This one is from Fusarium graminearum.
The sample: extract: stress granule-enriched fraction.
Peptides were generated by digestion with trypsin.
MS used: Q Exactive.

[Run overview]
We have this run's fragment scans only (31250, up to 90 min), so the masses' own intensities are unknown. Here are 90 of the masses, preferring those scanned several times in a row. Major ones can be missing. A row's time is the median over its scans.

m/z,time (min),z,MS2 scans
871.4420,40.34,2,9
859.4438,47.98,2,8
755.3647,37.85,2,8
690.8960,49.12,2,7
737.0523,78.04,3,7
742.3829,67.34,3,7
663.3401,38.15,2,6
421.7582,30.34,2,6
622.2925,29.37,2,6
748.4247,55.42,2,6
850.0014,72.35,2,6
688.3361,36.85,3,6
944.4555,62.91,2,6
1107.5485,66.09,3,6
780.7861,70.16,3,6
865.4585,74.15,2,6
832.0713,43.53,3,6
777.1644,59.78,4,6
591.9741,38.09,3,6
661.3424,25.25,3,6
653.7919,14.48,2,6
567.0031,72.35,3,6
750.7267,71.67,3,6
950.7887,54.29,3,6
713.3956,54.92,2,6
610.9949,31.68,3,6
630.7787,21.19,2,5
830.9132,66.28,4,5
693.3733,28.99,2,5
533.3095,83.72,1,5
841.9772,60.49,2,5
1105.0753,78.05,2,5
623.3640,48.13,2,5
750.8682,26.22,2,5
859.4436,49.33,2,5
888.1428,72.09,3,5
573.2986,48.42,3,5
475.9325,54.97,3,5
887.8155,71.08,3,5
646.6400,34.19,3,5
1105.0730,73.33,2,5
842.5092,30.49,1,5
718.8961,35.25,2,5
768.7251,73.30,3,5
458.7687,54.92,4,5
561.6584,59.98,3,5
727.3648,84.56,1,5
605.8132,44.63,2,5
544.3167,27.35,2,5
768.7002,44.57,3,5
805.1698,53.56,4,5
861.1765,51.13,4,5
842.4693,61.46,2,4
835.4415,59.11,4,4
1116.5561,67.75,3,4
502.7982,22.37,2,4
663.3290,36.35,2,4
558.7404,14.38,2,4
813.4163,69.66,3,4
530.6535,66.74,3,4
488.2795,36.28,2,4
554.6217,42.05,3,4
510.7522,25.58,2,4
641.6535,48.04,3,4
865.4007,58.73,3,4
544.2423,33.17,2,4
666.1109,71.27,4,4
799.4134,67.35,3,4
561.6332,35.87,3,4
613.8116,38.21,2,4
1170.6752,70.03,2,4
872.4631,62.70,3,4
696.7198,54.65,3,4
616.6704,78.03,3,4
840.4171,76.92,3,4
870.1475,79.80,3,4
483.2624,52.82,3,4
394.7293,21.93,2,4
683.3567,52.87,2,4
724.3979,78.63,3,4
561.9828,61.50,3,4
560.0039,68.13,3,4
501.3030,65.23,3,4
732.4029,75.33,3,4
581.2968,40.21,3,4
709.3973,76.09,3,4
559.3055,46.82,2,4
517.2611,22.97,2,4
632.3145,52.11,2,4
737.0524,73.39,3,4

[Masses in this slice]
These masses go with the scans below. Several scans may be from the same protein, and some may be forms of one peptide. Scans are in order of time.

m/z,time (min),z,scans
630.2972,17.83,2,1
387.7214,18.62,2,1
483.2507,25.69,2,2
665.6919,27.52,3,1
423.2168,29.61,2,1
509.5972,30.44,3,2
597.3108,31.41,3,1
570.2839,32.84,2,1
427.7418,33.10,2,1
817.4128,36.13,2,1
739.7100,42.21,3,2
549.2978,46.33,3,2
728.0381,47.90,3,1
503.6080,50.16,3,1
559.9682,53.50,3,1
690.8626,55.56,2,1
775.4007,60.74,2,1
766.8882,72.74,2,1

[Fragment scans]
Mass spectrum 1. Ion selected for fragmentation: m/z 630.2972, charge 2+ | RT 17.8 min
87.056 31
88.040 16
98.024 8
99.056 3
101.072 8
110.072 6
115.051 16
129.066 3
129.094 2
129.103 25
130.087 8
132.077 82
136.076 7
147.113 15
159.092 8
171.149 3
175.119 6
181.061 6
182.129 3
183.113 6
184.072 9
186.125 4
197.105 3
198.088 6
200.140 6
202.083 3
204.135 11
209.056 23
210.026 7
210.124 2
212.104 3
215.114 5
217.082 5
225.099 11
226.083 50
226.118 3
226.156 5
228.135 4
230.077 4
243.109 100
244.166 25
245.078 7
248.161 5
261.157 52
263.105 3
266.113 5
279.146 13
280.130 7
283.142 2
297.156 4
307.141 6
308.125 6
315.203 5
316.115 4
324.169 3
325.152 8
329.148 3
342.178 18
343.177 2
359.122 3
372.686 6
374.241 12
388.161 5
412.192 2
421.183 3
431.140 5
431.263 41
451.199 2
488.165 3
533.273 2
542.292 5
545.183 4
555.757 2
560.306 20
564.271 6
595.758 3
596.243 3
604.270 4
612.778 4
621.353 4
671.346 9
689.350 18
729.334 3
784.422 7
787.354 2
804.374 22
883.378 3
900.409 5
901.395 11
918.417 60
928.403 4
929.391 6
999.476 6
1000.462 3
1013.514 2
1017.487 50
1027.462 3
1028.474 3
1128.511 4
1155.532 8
Assignments:
* 87.056 = a1
* 88.040 = immonium D
* 101.072 = immonium Q
* 115.051 = int. GG
* 129.103 = y1-H2O
* 130.087 = y1-NH3
* 147.113 = y1
* 186.125 = y2-H2O
* 200.140 = int. QV-CO
* 202.083 = int. ND-CO
* 204.135 = y2
* 215.114 = a2
* 217.082 = int. DE-CO
* 225.099 = b2-H2O
* 226.083 = b2-NH3
* 228.135 = int. QV
* 230.077 = int. ND
* 243.109 = b2
* 245.078 = int. DE
* 261.157 = y3
* 316.115 = int. EEG
* 324.169 = b3-H2O
* 325.152 = b3-NH3
* 329.148 = int. VND
* 342.178 = b3
* 359.122 = int. NDE
* 374.241 = y4
* 431.140 = int. DEEG
* 431.263 = y5
* 451.199 = y9-NH3 2+
* 488.165 = int. NDEE
* 542.292 = y6-H2O
* 560.306 = y6
* 564.271 = y11-H2O 2+
* 689.350 = y7
* 787.354 = y8-NH3
* 804.374 = y8
* 900.409 = y9-H2O
* 901.395 = y9-NH3
* 918.417 = y9
* 999.476 = y10-H2O
* 1000.462 = y10-NH3
* 1017.487 = y10
* 1128.511 = y11-NH3
Peptide matches:
* NQVNDEEGLGGK (99%)

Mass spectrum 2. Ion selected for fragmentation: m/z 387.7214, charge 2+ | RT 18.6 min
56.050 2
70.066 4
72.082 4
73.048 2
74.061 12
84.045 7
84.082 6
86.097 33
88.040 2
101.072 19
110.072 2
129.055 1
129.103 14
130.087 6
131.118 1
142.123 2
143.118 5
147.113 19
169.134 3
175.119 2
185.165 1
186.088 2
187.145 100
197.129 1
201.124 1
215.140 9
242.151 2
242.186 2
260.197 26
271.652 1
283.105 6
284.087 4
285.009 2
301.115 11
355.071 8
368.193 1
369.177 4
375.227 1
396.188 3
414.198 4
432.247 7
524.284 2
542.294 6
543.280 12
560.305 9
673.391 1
Assignments:
* 74.061 = a1
* 84.045 = immonium Q-NH3
* 84.082 = immonium K-NH3
* 86.097 = immonium L/I
* 88.040 = immonium D
* 101.072 = immonium Q
* 129.103 = y1-H2O
* 130.087 = y1-NH3
* 147.113 = y1
* 186.088 = int. QG
* 187.145 = a2
* 197.129 = b2-H2O
* 215.140 = b2
* 242.151 = int. LQ
* 242.186 = y2-H2O
* 260.197 = y2
* 271.652 = y5-H2O 2+
* 301.115 = int. QGD
* 375.227 = y3
* 414.198 = int. LQGD
* 432.247 = y4
* 542.294 = y5-H2O
* 543.280 = y5-NH3
* 560.305 = y5
* 673.391 = y6
Peptide matches:
* TLQGDIK (99%)

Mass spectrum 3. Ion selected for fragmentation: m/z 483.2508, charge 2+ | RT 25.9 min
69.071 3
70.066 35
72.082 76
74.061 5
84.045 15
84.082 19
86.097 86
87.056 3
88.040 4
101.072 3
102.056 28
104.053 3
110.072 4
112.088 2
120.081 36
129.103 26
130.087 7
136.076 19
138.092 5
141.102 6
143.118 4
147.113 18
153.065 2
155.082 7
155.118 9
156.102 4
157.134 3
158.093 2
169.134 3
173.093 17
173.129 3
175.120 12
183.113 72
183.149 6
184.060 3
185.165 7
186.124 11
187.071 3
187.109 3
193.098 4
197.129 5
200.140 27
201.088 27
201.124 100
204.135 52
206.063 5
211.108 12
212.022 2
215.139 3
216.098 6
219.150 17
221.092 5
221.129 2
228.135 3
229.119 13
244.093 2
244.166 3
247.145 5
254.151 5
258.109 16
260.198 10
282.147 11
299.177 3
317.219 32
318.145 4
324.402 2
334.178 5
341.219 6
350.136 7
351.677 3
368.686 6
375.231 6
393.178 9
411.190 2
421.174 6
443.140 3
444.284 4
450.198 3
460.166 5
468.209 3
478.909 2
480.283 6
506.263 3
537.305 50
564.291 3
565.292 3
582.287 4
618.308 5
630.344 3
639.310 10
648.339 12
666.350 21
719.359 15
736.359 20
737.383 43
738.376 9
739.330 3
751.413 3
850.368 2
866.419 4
Assignments:
* 72.082 = immonium V
* 84.045 = immonium E-H2O
* 84.082 = immonium K-NH3
* 86.097 = immonium L/I
* 102.056 = a1
* 129.103 = y1-H2O
* 130.087 = y1-NH3
* 136.076 = immonium Y
* 147.113 = y1
* 173.093 = int. AE-CO
* 186.124 = y2-H2O
* 187.071 = int. EG
* 187.109 = y2-NH3
* 193.098 = int. GY-CO
* 201.088 = int. AE
* 201.124 = a2
* 204.135 = y2
* 211.108 = b2-H2O
* 221.092 = int. GY
* 229.119 = b2
* 258.109 = int. AEG
* 282.147 = b3-H2O
* 317.219 = y3
* 334.178 = int. GYL
* 350.136 = int. EGY
* 411.190 = b4-H2O
* 421.174 = int. AEGY
* 468.209 = b5-H2O
* 480.283 = y4
* 537.305 = y5
* 648.339 = y6-H2O
* 666.350 = y6
* 737.383 = y7
Peptide matches:
* EVAEGYLGK (99%)

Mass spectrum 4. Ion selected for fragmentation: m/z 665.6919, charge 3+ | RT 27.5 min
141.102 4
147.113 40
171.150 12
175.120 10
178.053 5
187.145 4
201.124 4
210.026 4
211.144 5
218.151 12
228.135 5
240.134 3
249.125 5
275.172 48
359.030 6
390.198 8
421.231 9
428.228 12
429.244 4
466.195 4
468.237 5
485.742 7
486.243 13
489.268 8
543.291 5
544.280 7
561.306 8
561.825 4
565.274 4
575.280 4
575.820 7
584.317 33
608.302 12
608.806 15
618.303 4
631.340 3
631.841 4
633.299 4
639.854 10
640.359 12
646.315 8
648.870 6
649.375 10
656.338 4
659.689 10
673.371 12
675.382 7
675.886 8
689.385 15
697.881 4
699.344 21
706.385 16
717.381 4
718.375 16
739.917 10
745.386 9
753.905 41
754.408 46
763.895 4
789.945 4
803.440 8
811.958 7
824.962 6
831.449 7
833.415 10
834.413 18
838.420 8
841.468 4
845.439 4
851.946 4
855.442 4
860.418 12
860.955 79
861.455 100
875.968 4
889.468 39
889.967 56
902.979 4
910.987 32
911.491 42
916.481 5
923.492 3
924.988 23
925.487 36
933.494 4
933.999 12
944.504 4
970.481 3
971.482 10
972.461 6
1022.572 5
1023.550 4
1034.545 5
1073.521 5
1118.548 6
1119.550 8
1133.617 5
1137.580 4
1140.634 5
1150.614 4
Assignments:
* 147.113 = y1
* 171.150 = a2
* 201.124 = y2-NH3
* 218.151 = y2
* 228.135 = int. VQ
* 275.172 = y3
* 390.198 = y4
* 428.228 = b7 2+
* 468.237 = b8-NH3 2+
* 489.268 = y5
* 575.820 = b10 2+
* 584.317 = b5
* 618.303 = y6
* 631.340 = b11-NH3 2+
* 631.841 = b11-NH3 2+ 13C
* 639.854 = b11 2+
* 640.359 = y12-NH3 2+
* 648.870 = y12 2+
* 659.689 = precursor-H2O 3+
* 689.385 = b12 2+
* 699.344 = b6
* 706.385 = y13 2+
* 717.381 = y7
* 745.386 = b13-NH3 2+
* 753.905 = b13 2+
* 754.408 = b13 2+ 13C
* 763.895 = y14 2+
* 803.440 = b14 2+
* 838.420 = b7-NH3
* 845.439 = y8
* 851.946 = b15-H2O 2+
* 855.442 = b7
* 860.955 = b15 2+
* 861.455 = b15 2+ 13C
* 889.468 = b16 2+
* 889.967 = y16-H2O 2+
* 916.481 = b17-NH3 2+
* 924.988 = b17 2+
* 925.487 = b17 2+ 13C
* 944.504 = y9
* 1034.545 = b9-NH3
* 1133.617 = b10-NH3
* 1140.634 = y11
Peptide matches:
* VVNRDDRPVVQVEVDGAK (99%)
Likely interfering peptide: ASVNVDVAPTSDR, charge 2, m/z 665.83; its peaks: y1 175.120, y5 575.280, y6 646.315, y8 860.418, y10 1073.521

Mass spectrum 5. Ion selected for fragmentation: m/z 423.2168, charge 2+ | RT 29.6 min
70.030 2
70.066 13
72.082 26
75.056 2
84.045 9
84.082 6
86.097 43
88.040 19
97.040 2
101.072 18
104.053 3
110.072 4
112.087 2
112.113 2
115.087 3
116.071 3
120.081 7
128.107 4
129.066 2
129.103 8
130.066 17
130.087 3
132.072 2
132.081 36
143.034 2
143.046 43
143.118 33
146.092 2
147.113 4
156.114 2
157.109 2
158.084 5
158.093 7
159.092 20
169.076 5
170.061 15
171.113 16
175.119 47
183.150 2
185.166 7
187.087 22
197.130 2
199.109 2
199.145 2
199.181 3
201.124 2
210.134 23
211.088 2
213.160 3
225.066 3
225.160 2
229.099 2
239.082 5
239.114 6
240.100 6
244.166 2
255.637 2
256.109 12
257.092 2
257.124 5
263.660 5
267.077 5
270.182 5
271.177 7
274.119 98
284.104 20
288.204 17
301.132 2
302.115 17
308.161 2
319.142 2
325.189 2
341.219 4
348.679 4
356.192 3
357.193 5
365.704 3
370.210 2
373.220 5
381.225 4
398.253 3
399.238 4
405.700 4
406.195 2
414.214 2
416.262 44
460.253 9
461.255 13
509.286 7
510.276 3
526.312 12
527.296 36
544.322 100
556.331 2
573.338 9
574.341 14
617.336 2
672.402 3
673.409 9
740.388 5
Assignments: -
Peptide matches: no confident match

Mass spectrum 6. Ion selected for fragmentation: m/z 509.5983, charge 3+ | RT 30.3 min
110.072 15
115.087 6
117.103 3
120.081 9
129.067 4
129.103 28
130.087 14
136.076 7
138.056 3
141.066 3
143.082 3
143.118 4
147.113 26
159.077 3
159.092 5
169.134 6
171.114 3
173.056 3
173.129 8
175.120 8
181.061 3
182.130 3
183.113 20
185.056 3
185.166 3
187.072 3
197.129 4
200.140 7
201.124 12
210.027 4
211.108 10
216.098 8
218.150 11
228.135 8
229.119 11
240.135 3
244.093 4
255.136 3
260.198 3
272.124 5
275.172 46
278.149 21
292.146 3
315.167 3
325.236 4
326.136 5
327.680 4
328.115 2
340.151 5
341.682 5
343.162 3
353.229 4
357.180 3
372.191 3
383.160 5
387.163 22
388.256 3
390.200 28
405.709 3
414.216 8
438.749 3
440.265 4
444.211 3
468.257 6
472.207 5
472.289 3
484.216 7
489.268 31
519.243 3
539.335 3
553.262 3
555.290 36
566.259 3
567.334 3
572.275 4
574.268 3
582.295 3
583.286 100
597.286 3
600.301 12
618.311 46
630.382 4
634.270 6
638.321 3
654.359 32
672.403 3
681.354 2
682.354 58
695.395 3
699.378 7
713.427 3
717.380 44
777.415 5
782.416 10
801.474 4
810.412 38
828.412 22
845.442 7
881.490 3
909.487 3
Relative to scan 4, the neutral mass is about 468.28 Da lighter. Shared peaks include that scan's y1, y2, y3, y4, y5, y6, y7 and y8. Moved by the same mass, divided by the ion's charge: scan 4's b7 to 387.163 (b3 here), b10 2+ to 341.682 (b6 2+ here), b11 2+ to 405.709 (b7 2+ here).
Assignments:
* 129.067 = int. GA
* 129.103 = y1-H2O
* 130.087 = y1-NH3
* 147.113 = y1
* 169.134 = int. PV-CO
* 173.056 = int. DG
* 197.129 = int. PV
* 200.140 = y2-H2O
* 201.124 = y2-NH3
* 211.108 = int. VE-H2O
* 218.150 = y2
* 228.135 = int. VQ
* 229.119 = int. VE
* 244.093 = int. DGA
* 272.124 = int. VDG
* 275.172 = y3
* 292.146 = b5 2+
* 341.682 = b6 2+
* 343.162 = int. VDGA
* 353.229 = int. RPV
* 357.180 = int. QVE
* 372.191 = y4-H2O
* 387.163 = b3
* 390.200 = y4
* 405.709 = b7 2+
* 414.216 = y8-H2O 2+
* 468.257 = int. DRPV
* 484.216 = b4
* 489.268 = y5
* 555.290 = a5
* 566.259 = b5-NH3
* 583.286 = b5
* 600.301 = y6-H2O
* 618.311 = y6
* 654.359 = a6
* 682.354 = b6
* 717.380 = y7
* 782.416 = a7
* 810.412 = b7
* 828.412 = y8-NH3
* 845.442 = y8
* 881.490 = a8
* 909.487 = b8
Peptide matches:
* DDRPVVQVEVDGAK (99%)

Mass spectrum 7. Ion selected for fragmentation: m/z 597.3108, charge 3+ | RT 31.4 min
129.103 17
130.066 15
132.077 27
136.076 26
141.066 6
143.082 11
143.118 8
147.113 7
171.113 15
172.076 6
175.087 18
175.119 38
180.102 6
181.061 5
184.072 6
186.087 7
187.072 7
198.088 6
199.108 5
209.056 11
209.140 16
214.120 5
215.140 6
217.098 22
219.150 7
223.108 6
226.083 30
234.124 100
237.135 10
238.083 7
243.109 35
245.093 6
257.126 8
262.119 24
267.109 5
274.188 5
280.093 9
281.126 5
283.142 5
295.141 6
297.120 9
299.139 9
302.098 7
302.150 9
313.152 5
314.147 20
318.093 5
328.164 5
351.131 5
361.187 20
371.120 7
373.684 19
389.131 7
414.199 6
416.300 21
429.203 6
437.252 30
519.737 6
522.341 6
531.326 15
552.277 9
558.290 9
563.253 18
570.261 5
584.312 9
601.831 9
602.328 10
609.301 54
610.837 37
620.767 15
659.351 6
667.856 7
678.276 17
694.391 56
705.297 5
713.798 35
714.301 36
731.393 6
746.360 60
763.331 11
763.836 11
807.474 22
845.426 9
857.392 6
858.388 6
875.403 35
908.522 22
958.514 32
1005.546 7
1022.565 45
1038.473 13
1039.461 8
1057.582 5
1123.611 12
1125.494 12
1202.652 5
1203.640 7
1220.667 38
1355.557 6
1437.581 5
Assignments:
* 136.076 = immonium Y
* 175.119 = y1
* 214.120 = int. AAA
* 226.083 = b2-NH3
* 243.109 = b2
* 257.126 = int. AAN
* 283.142 = int. ANP
* 295.141 = int. NPT-H2O
* 297.120 = b3-NH3
* 313.152 = int. NPT
* 314.147 = b3
* 328.164 = int. AAAN
* 414.199 = int. PTNT
* 416.300 = y3
* 531.326 = y4
* 570.261 = b6
* 601.831 = y10-H2O 2+
* 602.328 = y10-NH3 2+
* 610.837 = y10 2+
* 659.351 = y11-NH3 2+
* 667.856 = y11 2+
* 694.391 = y5
* 807.474 = y6
* 908.522 = y7
* 1005.546 = y8-NH3
* 1022.565 = y8
* 1123.611 = y9
* 1202.652 = y10-H2O
* 1203.640 = y10-NH3
* 1220.667 = y10
Peptide matches:
* NQAAANPTNTIYDIKR (99%)
Likely interfering peptide: NFVADDSYEHGDYVR, charge 3, m/z 596.26; its peaks: b2 262.119, y2 274.188, b3 361.187, y3 437.252, y4 552.277, y5 609.301, y6 746.360, y7 875.403, y8 1038.473, y9 1125.494, y11 1355.557

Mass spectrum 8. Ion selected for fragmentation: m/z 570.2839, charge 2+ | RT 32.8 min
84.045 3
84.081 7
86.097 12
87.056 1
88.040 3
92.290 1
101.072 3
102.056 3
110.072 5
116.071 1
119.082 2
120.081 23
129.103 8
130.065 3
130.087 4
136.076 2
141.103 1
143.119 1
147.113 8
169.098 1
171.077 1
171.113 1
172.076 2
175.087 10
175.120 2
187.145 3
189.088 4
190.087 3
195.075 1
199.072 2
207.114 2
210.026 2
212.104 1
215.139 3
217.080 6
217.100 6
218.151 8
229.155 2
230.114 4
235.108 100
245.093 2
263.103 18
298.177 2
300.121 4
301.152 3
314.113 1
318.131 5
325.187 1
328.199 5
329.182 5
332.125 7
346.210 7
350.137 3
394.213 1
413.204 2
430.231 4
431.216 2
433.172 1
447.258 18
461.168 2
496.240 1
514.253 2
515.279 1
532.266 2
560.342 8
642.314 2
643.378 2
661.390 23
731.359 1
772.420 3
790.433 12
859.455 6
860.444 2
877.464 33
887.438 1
Assignments:
* 84.045 = immonium E-H2O
* 84.081 = immonium K-NH3
* 86.097 = immonium L/I
* 88.040 = a1
* 101.072 = immonium Q
* 102.056 = immonium E
* 120.081 = immonium F
* 129.103 = y1-H2O
* 130.087 = y1-NH3
* 147.113 = y1
* 187.145 = int. TL-CO
* 212.104 = int. TQ-H2O
* 215.139 = int. TL
* 218.151 = y2
* 230.114 = int. TQ
* 235.108 = a2
* 245.093 = b2-H2O
* 263.103 = b2
* 300.121 = int. SET-H2O
* 301.152 = int. TQA
* 318.131 = int. SET
* 328.199 = y3-H2O
* 329.182 = y3-NH3
* 332.125 = b3-H2O
* 346.210 = y3
* 350.137 = b3
* 430.231 = y4-NH3
* 431.216 = int. SETL
* 447.258 = y4
* 461.168 = b4-H2O
* 560.342 = y5
* 643.378 = y6-H2O
* 661.390 = y6
* 772.420 = y7-H2O
* 790.433 = y7
* 859.455 = y8-H2O
* 860.444 = y8-NH3
* 877.464 = y8
Peptide matches:
* DFSETLTQAK (99%)

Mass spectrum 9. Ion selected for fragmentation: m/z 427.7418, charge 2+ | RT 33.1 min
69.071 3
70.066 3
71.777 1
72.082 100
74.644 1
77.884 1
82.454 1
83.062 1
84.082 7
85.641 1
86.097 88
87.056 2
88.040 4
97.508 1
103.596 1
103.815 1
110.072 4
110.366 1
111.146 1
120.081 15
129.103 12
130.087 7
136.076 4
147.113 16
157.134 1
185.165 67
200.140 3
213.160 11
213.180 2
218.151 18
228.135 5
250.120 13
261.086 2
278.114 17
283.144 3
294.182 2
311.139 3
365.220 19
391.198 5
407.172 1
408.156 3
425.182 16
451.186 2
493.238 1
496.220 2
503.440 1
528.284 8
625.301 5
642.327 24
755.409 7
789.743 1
Assignments:
* 72.082 = immonium V
* 84.082 = immonium K-NH3
* 86.097 = immonium L/I
* 87.056 = immonium N
* 120.081 = immonium F
* 129.103 = y1-H2O
* 130.087 = y1-NH3
* 136.076 = immonium Y
* 147.113 = y1
* 185.165 = a2
* 200.140 = y2-H2O
* 213.160 = b2
* 218.151 = y2
* 228.135 = int. IN
* 250.120 = int. NY-CO
* 278.114 = int. NY
* 283.144 = int. YF-CO
* 311.139 = int. YF
* 365.220 = y3
* 391.198 = int. INY
* 425.182 = int. NYF
* 496.220 = int. NYFA
* 528.284 = y4
* 625.301 = y5-NH3
* 642.327 = y5
* 755.409 = y6
Peptide matches:
* VINYFAK (99%)

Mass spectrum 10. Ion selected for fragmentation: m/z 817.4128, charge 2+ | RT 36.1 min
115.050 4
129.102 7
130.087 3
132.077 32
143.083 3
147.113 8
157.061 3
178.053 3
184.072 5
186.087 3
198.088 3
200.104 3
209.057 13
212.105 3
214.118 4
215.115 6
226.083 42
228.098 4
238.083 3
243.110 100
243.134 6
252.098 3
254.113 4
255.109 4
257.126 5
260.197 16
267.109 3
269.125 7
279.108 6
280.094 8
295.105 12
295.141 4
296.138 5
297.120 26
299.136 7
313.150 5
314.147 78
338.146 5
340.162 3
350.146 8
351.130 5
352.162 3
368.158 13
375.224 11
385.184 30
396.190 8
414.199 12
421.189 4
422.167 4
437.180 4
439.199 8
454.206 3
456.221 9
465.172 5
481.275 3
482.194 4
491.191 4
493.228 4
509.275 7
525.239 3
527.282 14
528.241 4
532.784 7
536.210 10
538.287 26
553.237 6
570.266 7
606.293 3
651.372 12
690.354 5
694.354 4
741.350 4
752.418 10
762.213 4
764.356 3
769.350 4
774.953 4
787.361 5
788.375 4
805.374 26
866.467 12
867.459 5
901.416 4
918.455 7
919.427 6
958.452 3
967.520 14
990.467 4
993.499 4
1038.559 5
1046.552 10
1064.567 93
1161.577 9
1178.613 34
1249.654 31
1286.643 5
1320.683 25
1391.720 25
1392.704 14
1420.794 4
Against scan 7, this peptide measures about 156.10 Da lighter. Shared peaks include that scan's b2, b3 and b6. Shifted by that mass: scan 7's y3 to 260.197 (y2 here), y4 to 375.224 (y3 here), y5 to 538.287 (y4 here), y6 to 651.372 (y5 here), y7 to 752.418 (y6 here).
Assignments:
* 129.102 = y1-H2O
* 130.087 = y1-NH3
* 143.083 = int. AA
* 147.113 = y1
* 186.087 = int. AN
* 200.104 = int. QA
* 212.105 = int. NP
* 214.118 = int. AAA
* 215.115 = a2
* 226.083 = b2-NH3
* 243.110 = b2
* 257.126 = int. AAN
* 260.197 = y2
* 295.141 = int. NPT-H2O
* 296.138 = b3-H2O
* 297.120 = b3-NH3
* 313.150 = int. NPT
* 314.147 = b3
* 368.158 = b4-NH3
* 375.224 = y3
* 385.184 = b4
* 414.199 = int. PTNT
* 439.199 = b5-NH3
* 456.221 = b5
* 493.228 = int. TIYD
* 527.282 = int. PTNTI
* 532.784 = y9 2+
* 538.287 = y4
* 553.237 = b6-NH3
* 570.266 = b6
* 651.372 = y5
* 752.418 = y6
* 866.467 = y7
* 967.520 = y8
* 1046.552 = y9-H2O
* 1064.567 = y9
* 1161.577 = y10-NH3
* 1178.613 = y10
* 1249.654 = y11
* 1320.683 = y12
* 1391.720 = y13
Peptide matches:
* NQAAANPTNTIYDIK (99%)

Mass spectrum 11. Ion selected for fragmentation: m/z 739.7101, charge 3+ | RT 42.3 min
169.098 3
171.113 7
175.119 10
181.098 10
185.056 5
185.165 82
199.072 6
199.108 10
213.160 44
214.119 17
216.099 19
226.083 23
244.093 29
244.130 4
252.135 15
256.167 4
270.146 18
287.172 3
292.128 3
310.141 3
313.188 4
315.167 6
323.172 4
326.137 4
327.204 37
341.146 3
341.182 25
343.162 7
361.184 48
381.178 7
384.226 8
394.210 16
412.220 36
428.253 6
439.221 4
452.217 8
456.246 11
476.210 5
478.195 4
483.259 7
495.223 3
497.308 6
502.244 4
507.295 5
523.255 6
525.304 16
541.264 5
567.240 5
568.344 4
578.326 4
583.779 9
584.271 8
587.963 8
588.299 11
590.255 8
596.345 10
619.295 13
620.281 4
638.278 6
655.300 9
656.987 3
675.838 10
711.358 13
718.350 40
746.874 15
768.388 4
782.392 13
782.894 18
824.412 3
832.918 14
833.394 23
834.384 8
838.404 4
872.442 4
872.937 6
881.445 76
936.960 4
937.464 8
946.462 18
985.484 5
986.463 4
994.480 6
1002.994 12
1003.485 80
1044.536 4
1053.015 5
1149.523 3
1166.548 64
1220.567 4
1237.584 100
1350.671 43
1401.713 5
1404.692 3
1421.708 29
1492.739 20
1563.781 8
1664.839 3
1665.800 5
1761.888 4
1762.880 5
Assignments:
* 171.113 = int. GL
* 175.119 = y1
* 181.098 = y3 2+
* 185.165 = a2
* 199.108 = int. PT
* 213.160 = b2
* 214.119 = int. VN
* 216.099 = int. NE-CO
* 226.083 = int. NE-H2O
* 244.093 = int. NE
* 244.130 = int. DK
* 252.135 = int. PTA-H2O
* 256.167 = int. AAI
* 270.146 = int. PTA
* 292.128 = int. AYG
* 315.167 = int. TAAA
* 327.204 = b3
* 341.146 = int. NEP
* 341.182 = int. PTAA
* 343.162 = int. VNE
* 361.184 = y3
* 412.220 = int. PTAAA
* 428.253 = a4
* 439.221 = b4-NH3
* 456.246 = b4
* 476.210 = y4
* 502.244 = y9 2+
* 525.304 = int. PTAAAI
* 583.779 = y10 2+
* 590.255 = y5
* 619.295 = y11 2+
* 675.838 = y12 2+
* 711.358 = y13 2+
* 718.350 = y6
* 746.874 = y14 2+
* 782.392 = y15 2+
* 782.894 = y15 2+ 13C
* 824.412 = y16-NH3 2+
* 832.918 = y16 2+
* 872.442 = y17-H2O 2+
* 872.937 = y17-NH3 2+
* 881.445 = y17 2+
* 936.960 = y18-H2O 2+
* 937.464 = y18-H2O 2+ 13C
* 946.462 = y8
* 986.463 = y9-NH3
* 994.480 = y19-NH3 2+
* 1002.994 = y19 2+
* 1003.485 = y9
* 1149.523 = y10-NH3
* 1166.548 = y10
* 1220.567 = y11-NH3
* 1237.584 = y11
* 1350.671 = y12
* 1421.708 = y13
* 1492.739 = y14
* 1563.781 = y15
* 1664.839 = y16
* 1761.888 = y17
* 1762.880 = y17 13C
Peptide matches:
* IVNEPTAAAIAYGLDKNDGER (99%)

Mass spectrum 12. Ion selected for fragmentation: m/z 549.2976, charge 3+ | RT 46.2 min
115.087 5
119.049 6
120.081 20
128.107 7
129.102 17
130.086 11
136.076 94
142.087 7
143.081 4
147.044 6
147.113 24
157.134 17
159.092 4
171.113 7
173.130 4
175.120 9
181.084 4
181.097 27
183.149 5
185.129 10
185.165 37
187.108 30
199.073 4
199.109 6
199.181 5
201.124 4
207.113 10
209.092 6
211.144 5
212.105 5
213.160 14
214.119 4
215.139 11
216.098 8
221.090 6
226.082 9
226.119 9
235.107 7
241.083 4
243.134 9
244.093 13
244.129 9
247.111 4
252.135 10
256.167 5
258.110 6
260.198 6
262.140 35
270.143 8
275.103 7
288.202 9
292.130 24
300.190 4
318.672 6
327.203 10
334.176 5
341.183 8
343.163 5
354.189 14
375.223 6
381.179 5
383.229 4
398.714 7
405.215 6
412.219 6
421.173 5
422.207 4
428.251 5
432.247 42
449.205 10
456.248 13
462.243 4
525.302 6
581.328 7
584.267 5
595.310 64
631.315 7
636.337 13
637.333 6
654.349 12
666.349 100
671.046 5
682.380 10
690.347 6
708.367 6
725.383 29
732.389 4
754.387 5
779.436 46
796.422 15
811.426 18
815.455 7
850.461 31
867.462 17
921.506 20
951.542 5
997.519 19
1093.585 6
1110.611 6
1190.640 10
Relative to scan 11, the neutral mass is about 571.24 Da lighter. Shared peaks include scan 11's b2, b3 and b4. Shifted by that mass: that scan's y6 to 147.113 (y1 here), y8 to 375.223 (y3 here), y9 to 432.247 (y4 here), y10 to 595.310 (y5 here), y11 to 666.349 (y6 here).
Assignments:
* 115.087 = int. AA-CO
* 129.102 = y1-H2O
* 130.086 = y1-NH3
* 136.076 = immonium Y
* 143.081 = int. AA
* 147.113 = y1
* 157.134 = int. AI-CO
* 171.113 = int. GL
* 181.097 = int. PT-H2O
* 185.129 = int. AI
* 185.165 = a2
* 199.109 = int. PT
* 207.113 = int. AY-CO
* 213.160 = b2
* 214.119 = int. VN
* 216.098 = int. NE-CO
* 221.090 = int. YG
* 226.082 = int. NE-H2O
* 235.107 = int. AY
* 244.093 = int. NE
* 244.129 = y2-H2O
* 252.135 = int. PTA-H2O
* 256.167 = int. AAI
* 262.140 = y2
* 270.143 = int. PTA
* 292.130 = int. AYG
* 327.203 = b3
* 334.176 = int. YGL
* 341.183 = int. PTAA
* 343.163 = int. VNE
* 375.223 = y3
* 405.215 = int. IAYG
* 412.219 = int. PTAAA
* 428.251 = a4
* 432.247 = y4
* 449.205 = int. YGLD
* 456.248 = b4
* 525.302 = int. PTAAAI
* 595.310 = y5
* 636.337 = b6-H2O
* 654.349 = b6
* 666.349 = y6
* 708.367 = b7-NH3
* 725.383 = b7
* 779.436 = y7
* 796.422 = b8
* 850.461 = y8
* 867.462 = b9
* 921.506 = y9
* 1093.585 = y11
* 1190.640 = y12
Peptide matches:
* IVNEPTAAAIAYGLDK (99%)

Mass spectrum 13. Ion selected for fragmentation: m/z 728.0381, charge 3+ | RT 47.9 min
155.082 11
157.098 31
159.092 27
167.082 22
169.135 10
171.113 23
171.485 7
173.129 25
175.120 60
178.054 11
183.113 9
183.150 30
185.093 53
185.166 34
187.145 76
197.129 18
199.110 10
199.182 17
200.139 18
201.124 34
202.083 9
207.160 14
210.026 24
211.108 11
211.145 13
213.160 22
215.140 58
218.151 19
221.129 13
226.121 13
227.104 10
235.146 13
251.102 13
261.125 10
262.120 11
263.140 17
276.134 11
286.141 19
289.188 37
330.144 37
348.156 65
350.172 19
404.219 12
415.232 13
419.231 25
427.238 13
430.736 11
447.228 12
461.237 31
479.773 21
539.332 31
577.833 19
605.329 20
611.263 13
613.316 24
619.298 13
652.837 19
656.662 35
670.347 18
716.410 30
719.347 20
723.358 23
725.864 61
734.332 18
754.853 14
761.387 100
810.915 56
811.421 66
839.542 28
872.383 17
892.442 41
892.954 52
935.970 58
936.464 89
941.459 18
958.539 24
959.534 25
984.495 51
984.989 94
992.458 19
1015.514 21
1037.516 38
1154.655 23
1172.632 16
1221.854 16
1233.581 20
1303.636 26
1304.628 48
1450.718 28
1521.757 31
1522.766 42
Assignments:
* 187.145 = a2
* 197.129 = b2-H2O
* 200.139 = y2-H2O
* 201.124 = y2-NH3
* 215.140 = b2
* 218.151 = y2
* 286.141 = int. TPS
* 289.188 = y3
* 330.144 = int. PSY-H2O
* 348.156 = int. PSY
* 350.172 = int. SYV
* 404.219 = y4
* 419.231 = int. VAFT
* 447.228 = int. PSYV
* 461.237 = y5
* 479.773 = y9 2+
* 656.662 = y18 3+
* 725.864 = y13 2+
* 761.387 = y14 2+
* 810.915 = y15 2+
* 811.421 = y15 2+ 13C
* 892.442 = y16 2+
* 935.970 = y17 2+
* 936.464 = y17 2+ 13C
* 958.539 = y9
* 959.534 = y9 13C
* 984.495 = y18 2+
* 984.989 = y18 2+ 13C
* 1303.636 = y12
* 1450.718 = y13
* 1521.757 = y14
* 1522.766 = y14 13C
Peptide matches:
* ITPSYVAFTEDERLVGDAAK (99%)

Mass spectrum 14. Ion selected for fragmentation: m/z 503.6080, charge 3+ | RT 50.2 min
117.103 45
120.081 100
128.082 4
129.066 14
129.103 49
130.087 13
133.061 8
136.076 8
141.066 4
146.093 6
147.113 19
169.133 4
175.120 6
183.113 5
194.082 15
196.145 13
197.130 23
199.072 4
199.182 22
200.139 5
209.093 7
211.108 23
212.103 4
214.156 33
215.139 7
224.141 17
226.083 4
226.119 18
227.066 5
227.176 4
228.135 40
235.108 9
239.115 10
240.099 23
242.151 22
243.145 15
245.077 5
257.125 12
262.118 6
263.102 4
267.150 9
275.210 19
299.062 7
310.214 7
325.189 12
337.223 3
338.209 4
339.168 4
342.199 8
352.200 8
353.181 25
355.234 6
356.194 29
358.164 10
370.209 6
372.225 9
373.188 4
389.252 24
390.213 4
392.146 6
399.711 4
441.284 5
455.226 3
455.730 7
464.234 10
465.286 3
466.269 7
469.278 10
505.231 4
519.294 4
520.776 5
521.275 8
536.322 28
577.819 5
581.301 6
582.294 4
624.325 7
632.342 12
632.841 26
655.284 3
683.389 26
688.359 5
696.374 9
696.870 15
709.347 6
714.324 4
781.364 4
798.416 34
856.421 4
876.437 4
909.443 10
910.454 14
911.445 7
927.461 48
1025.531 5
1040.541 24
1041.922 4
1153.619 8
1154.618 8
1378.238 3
Assignments:
* 120.081 = immonium F
* 129.103 = y1-H2O
* 130.087 = y1-NH3
* 147.113 = y1
* 199.182 = int. LI-CO
* 200.139 = a2
* 211.108 = b2-NH3
* 214.156 = int. QL-CO
* 227.066 = int. ED-H2O
* 227.176 = int. LI
* 228.135 = b2
* 235.108 = int. DF-CO
* 242.151 = int. QL
* 243.145 = int. NK
* 245.077 = int. ED
* 257.125 = int. QQ
* 262.118 = int. FN
* 263.102 = int. DF
* 275.210 = y2
* 339.168 = b3-NH3
* 342.199 = y5 2+
* 355.234 = int. QLI
* 356.194 = b3
* 358.164 = int. IED
* 370.209 = int. QQL
* 372.225 = y3-NH3
* 389.252 = y3
* 390.213 = int. FNK
* 392.146 = int. EDF
* 399.711 = y6 2+
* 441.284 = a4
* 455.226 = y7-H2O 2+
* 464.234 = y7 2+
* 469.278 = b4
* 505.231 = int. IEDF
* 519.294 = y4-NH3
* 520.776 = y8 2+
* 536.322 = y4
* 632.342 = y10-H2O 2+
* 683.389 = y5
* 696.374 = y11-H2O 2+
* 696.870 = y11-NH3 2+
* 798.416 = y6
* 909.443 = y7-H2O
* 927.461 = y7
* 1040.541 = y8
* 1153.619 = y9
* 1154.618 = y9 13C
Peptide matches:
* VQQLIEDFFNKK (99%)

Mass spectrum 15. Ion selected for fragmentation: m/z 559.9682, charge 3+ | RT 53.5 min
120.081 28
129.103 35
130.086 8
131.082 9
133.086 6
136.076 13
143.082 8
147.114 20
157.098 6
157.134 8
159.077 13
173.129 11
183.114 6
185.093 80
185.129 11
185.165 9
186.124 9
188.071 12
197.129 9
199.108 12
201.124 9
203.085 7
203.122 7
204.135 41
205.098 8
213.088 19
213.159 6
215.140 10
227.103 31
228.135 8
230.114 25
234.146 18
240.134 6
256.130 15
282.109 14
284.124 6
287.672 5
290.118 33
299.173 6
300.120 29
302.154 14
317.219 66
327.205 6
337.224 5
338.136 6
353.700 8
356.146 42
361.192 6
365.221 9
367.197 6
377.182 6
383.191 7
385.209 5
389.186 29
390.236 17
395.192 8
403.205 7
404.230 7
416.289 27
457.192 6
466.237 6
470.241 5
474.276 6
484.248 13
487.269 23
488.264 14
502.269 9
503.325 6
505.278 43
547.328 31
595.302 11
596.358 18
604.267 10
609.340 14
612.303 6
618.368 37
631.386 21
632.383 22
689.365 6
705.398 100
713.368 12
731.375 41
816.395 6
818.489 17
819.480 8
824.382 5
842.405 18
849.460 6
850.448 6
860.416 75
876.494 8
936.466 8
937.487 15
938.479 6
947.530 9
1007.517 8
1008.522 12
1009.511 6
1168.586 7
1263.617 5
Assignments:
* 120.081 = immonium F
* 129.103 = y1-H2O
* 130.086 = y1-NH3
* 147.114 = y1
* 186.124 = y2-H2O
* 204.135 = y2
* 240.134 = b2-NH3
* 290.118 = int. SAM
* 302.154 = int. AMV
* 317.219 = y3
* 338.136 = int. PEE-H2O
* 356.146 = int. PEE
* 377.182 = int. QFT
* 389.186 = int. SAMV
* 403.205 = int. ISAM
* 404.230 = b3
* 416.289 = y4
* 457.192 = int. TPEE
* 487.269 = b4-H2O
* 505.278 = b4
* 547.328 = y5
* 618.368 = y6
* 705.398 = y7
* 713.368 = b6-H2O
* 731.375 = b6
* 818.489 = y8
* 842.405 = b7-H2O
* 860.416 = b7
* 947.530 = y9
Peptide matches:
* KQFTPEEISAMVLGK (99%)

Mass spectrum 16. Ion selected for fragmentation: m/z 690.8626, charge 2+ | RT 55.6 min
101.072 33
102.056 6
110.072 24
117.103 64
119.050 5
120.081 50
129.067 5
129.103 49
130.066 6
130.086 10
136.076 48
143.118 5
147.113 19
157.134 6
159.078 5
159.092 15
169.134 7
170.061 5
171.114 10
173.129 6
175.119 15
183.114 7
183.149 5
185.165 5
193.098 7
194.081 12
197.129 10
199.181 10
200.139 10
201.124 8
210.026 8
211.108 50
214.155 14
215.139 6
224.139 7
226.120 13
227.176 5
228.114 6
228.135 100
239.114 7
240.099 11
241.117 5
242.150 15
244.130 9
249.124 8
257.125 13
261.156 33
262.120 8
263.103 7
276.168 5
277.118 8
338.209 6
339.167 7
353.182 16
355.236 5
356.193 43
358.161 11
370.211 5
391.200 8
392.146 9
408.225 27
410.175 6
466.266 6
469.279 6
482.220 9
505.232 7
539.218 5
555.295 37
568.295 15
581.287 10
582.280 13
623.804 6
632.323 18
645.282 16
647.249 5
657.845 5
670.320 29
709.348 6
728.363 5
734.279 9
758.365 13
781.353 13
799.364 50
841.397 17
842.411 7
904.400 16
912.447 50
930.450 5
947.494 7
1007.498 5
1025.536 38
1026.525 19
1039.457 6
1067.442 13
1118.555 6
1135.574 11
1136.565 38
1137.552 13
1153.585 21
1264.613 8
Relative to scan 14, this peptide measures about 128.09 Da lighter. Recurring here: scan 14's b2, b3, b4 and y1. Shifted by that mass: scan 14's y3 to 261.156 (y2 here), y4 to 408.225 (y3 here), y5 to 555.295 (y4 here), y6 to 670.320 (y5 here), y7 to 799.364 (y6 here).
Assignments:
* 101.072 = immonium Q
* 102.056 = immonium E
* 120.081 = immonium F
* 129.103 = y1-H2O
* 130.086 = y1-NH3
* 147.113 = y1
* 199.181 = int. LI-CO
* 200.139 = a2
* 211.108 = b2-NH3
* 214.155 = int. QL-CO
* 227.176 = int. LI
* 228.135 = b2
* 242.150 = int. QL
* 244.130 = y2-NH3
* 257.125 = int. QQ
* 261.156 = y2
* 262.120 = int. FN
* 263.103 = int. DF
* 339.167 = b3-NH3
* 355.236 = int. QLI
* 356.193 = b3
* 358.161 = int. IED
* 370.211 = int. QQL
* 391.200 = y3-NH3
* 392.146 = int. EDF
* 408.225 = y3
* 469.279 = b4
* 505.232 = int. IEDF
* 539.218 = int. EDFF
* 555.295 = y4
* 568.295 = y9-H2O 2+
* 632.323 = y10-H2O 2+
* 670.320 = y5
* 781.353 = y6-H2O
* 799.364 = y6
* 912.447 = y7
* 1025.536 = y8
* 1135.574 = y9-H2O
* 1136.565 = y9-NH3
* 1153.585 = y9
* 1264.613 = y10-NH3
Peptide matches:
* VQQLIEDFFNK (99%)

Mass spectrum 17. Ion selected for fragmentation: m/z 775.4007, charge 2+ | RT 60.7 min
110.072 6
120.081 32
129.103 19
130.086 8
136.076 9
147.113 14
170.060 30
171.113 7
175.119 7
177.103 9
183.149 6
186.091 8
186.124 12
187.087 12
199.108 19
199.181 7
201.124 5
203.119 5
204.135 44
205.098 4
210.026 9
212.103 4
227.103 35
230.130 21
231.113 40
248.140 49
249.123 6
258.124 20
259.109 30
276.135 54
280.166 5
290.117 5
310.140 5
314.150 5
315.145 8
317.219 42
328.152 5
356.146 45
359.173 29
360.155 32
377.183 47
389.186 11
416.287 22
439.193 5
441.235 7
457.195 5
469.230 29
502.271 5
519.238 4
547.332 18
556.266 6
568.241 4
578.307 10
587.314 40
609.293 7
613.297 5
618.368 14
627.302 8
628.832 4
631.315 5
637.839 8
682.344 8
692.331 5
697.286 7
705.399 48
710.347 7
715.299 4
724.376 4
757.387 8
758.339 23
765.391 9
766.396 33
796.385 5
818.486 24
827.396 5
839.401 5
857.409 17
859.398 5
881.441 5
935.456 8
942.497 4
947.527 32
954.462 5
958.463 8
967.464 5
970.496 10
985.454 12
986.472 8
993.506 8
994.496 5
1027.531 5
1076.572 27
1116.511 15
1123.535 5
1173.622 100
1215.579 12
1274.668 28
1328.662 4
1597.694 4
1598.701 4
Compared with scan 15, this peptide measures about 128.10 Da lighter. Shared peaks include that scan's y2, y3, y4, y5, y6, y7, y8 and y9. Moved by the same mass: that scan's b3 to 276.135 (b2 here), b4 to 377.183 (b3 here).
Assignments:
* 120.081 = immonium F
* 129.103 = y1-H2O
* 130.086 = y1-NH3
* 147.113 = y1
* 171.113 = int. LG
* 186.124 = y2-H2O
* 199.108 = int. TP
* 201.124 = int. IS
* 204.135 = y2
* 227.103 = int. PE
* 231.113 = int. FT-H2O
* 248.140 = a2
* 249.123 = int. FT
* 258.124 = b2-H2O
* 259.109 = b2-NH3
* 276.135 = b2
* 290.117 = int. SAM
* 310.140 = int. TPE-H2O
* 317.219 = y3
* 328.152 = int. TPE
* 356.146 = int. PEE
* 359.173 = b3-H2O
* 360.155 = b3-NH3
* 377.183 = b3
* 389.186 = int. SAMV
* 416.287 = y4
* 457.195 = int. TPEE
* 469.230 = int. PEEI
* 547.332 = y5
* 556.266 = int. PEEIS
* 578.307 = y11-H2O 2+
* 587.314 = y11 2+
* 618.368 = y6
* 627.302 = int. PEEISA
* 628.832 = y12-H2O 2+
* 637.839 = y12 2+
* 705.399 = y7
* 715.299 = b6-NH3
* 766.396 = precursor-H2O 2+
* 818.486 = y8
* 827.396 = b7-H2O
* 947.527 = y9
* 1076.572 = y10
* 1116.511 = b10-H2O
* 1173.622 = y11
* 1215.579 = b11-H2O
* 1274.668 = y12
* 1328.662 = b12-H2O
Peptide matches:
* QFTPEEISAMVLGK (99%)

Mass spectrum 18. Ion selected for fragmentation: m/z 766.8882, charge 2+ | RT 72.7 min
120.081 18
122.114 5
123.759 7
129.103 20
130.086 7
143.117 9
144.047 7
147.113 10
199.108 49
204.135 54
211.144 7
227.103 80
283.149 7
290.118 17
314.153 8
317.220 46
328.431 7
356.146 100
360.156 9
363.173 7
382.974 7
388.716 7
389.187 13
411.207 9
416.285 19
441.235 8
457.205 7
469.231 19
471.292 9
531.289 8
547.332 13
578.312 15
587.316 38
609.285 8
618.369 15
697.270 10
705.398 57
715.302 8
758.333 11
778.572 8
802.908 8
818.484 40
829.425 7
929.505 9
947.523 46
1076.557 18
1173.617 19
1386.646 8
Relative to scan 17, this peptide measures about 17.03 Da lighter. The peaks in common include that scan's y5, y6, y7, y8, y9, y10, y11 and y11 2+. Moved by the same mass: that scan's b3 to 360.156.
Assignments:
* 120.081 = immonium F
* 129.103 = y1-H2O
* 130.086 = y1-NH3
* 147.113 = y1
* 199.108 = int. TP
* 204.135 = y2
* 227.103 = int. PE
* 290.118 = int. SAM
* 317.220 = y3
* 356.146 = int. PEE
* 360.156 = b3
* 389.187 = int. SAMV
* 416.285 = y4
* 457.205 = b4
* 469.231 = int. PEEI
* 547.332 = y5
* 578.312 = y11-H2O 2+
* 587.316 = y11 2+
* 618.369 = y6
* 697.270 = b6-H2O
* 705.398 = y7
* 715.302 = b6
* 818.484 = y8
* 929.505 = y9-H2O
* 947.523 = y9
* 1076.557 = y10
* 1173.617 = y11
* 1386.646 = b13
Peptide matches:
* [Gln->pyro-Glu]-QFTPEEISAMVLGK (99%)

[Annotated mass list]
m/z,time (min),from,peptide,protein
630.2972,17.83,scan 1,NQVNDEEGLGGK,Endoplasmic reticulum chaperone BIP (A0A2H3FCH4)
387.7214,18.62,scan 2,TLQGDIK,Endoplasmic reticulum chaperone BIP (A0A2H3FCH4)
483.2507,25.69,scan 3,EVAEGYLGK,Endoplasmic reticulum chaperone BIP (A0A2H3FCH4)
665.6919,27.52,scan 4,VVNRDDRPVVQVEVDGAK,Endoplasmic reticulum chaperone BIP (A0A2H3FCH4)
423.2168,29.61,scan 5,no label,-
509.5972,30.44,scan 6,DDRPVVQVEVDGAK,Endoplasmic reticulum chaperone BIP (A0A2H3FCH4)
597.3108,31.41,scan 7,NQAAANPTNTIYDIKR,Endoplasmic reticulum chaperone BIP (A0A2H3FCH4)
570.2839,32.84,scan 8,DFSETLTQAK,Endoplasmic reticulum chaperone BIP (A0A2H3FCH4)
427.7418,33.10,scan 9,VINYFAK,Endoplasmic reticulum chaperone BIP (A0A2H3FCH4)
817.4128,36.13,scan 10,NQAAANPTNTIYDIK,Endoplasmic reticulum chaperone BIP (A0A2H3FCH4)
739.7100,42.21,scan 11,IVNEPTAAAIAYGLDKNDGER,Endoplasmic reticulum chaperone BIP (A0A2H3FCH4)
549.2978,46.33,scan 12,IVNEPTAAAIAYGLDK,Endoplasmic reticulum chaperone BIP (A0A2H3FCH4)
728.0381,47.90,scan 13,ITPSYVAFTEDERLVGDAAK,Endoplasmic reticulum chaperone BIP (A0A2H3FCH4)
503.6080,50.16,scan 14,VQQLIEDFFNKK,Endoplasmic reticulum chaperone BIP (A0A2H3FCH4)
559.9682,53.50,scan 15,KQFTPEEISAMVLGK,Endoplasmic reticulum chaperone BIP (A0A2H3FCH4)
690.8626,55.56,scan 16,VQQLIEDFFNK,Endoplasmic reticulum chaperone BIP (A0A2H3FCH4)
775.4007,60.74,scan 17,QFTPEEISAMVLGK,Endoplasmic reticulum chaperone BIP (A0A2H3FCH4)
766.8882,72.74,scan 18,[Gln->pyro-Glu]-QFTPEEISAMVLGK,Endoplasmic reticulum chaperone BIP (A0A2H3FCH4)

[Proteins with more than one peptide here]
- Scans 1, 2, 3, 4, 6, 7, 8, 9, 10, 11, 12, 13, 14, 15, 16, 17 and 18: 16 peptides of Endoplasmic reticulum chaperone BIP (FUG_LOCUS188013, A0A2H3FCH4, Gibberella zeae). These scans cover residues 73-108, 118-124, 130-162, 165-173, 208-228, 272-278, 327-336, 381-392 and 583-594 of its 663 residues.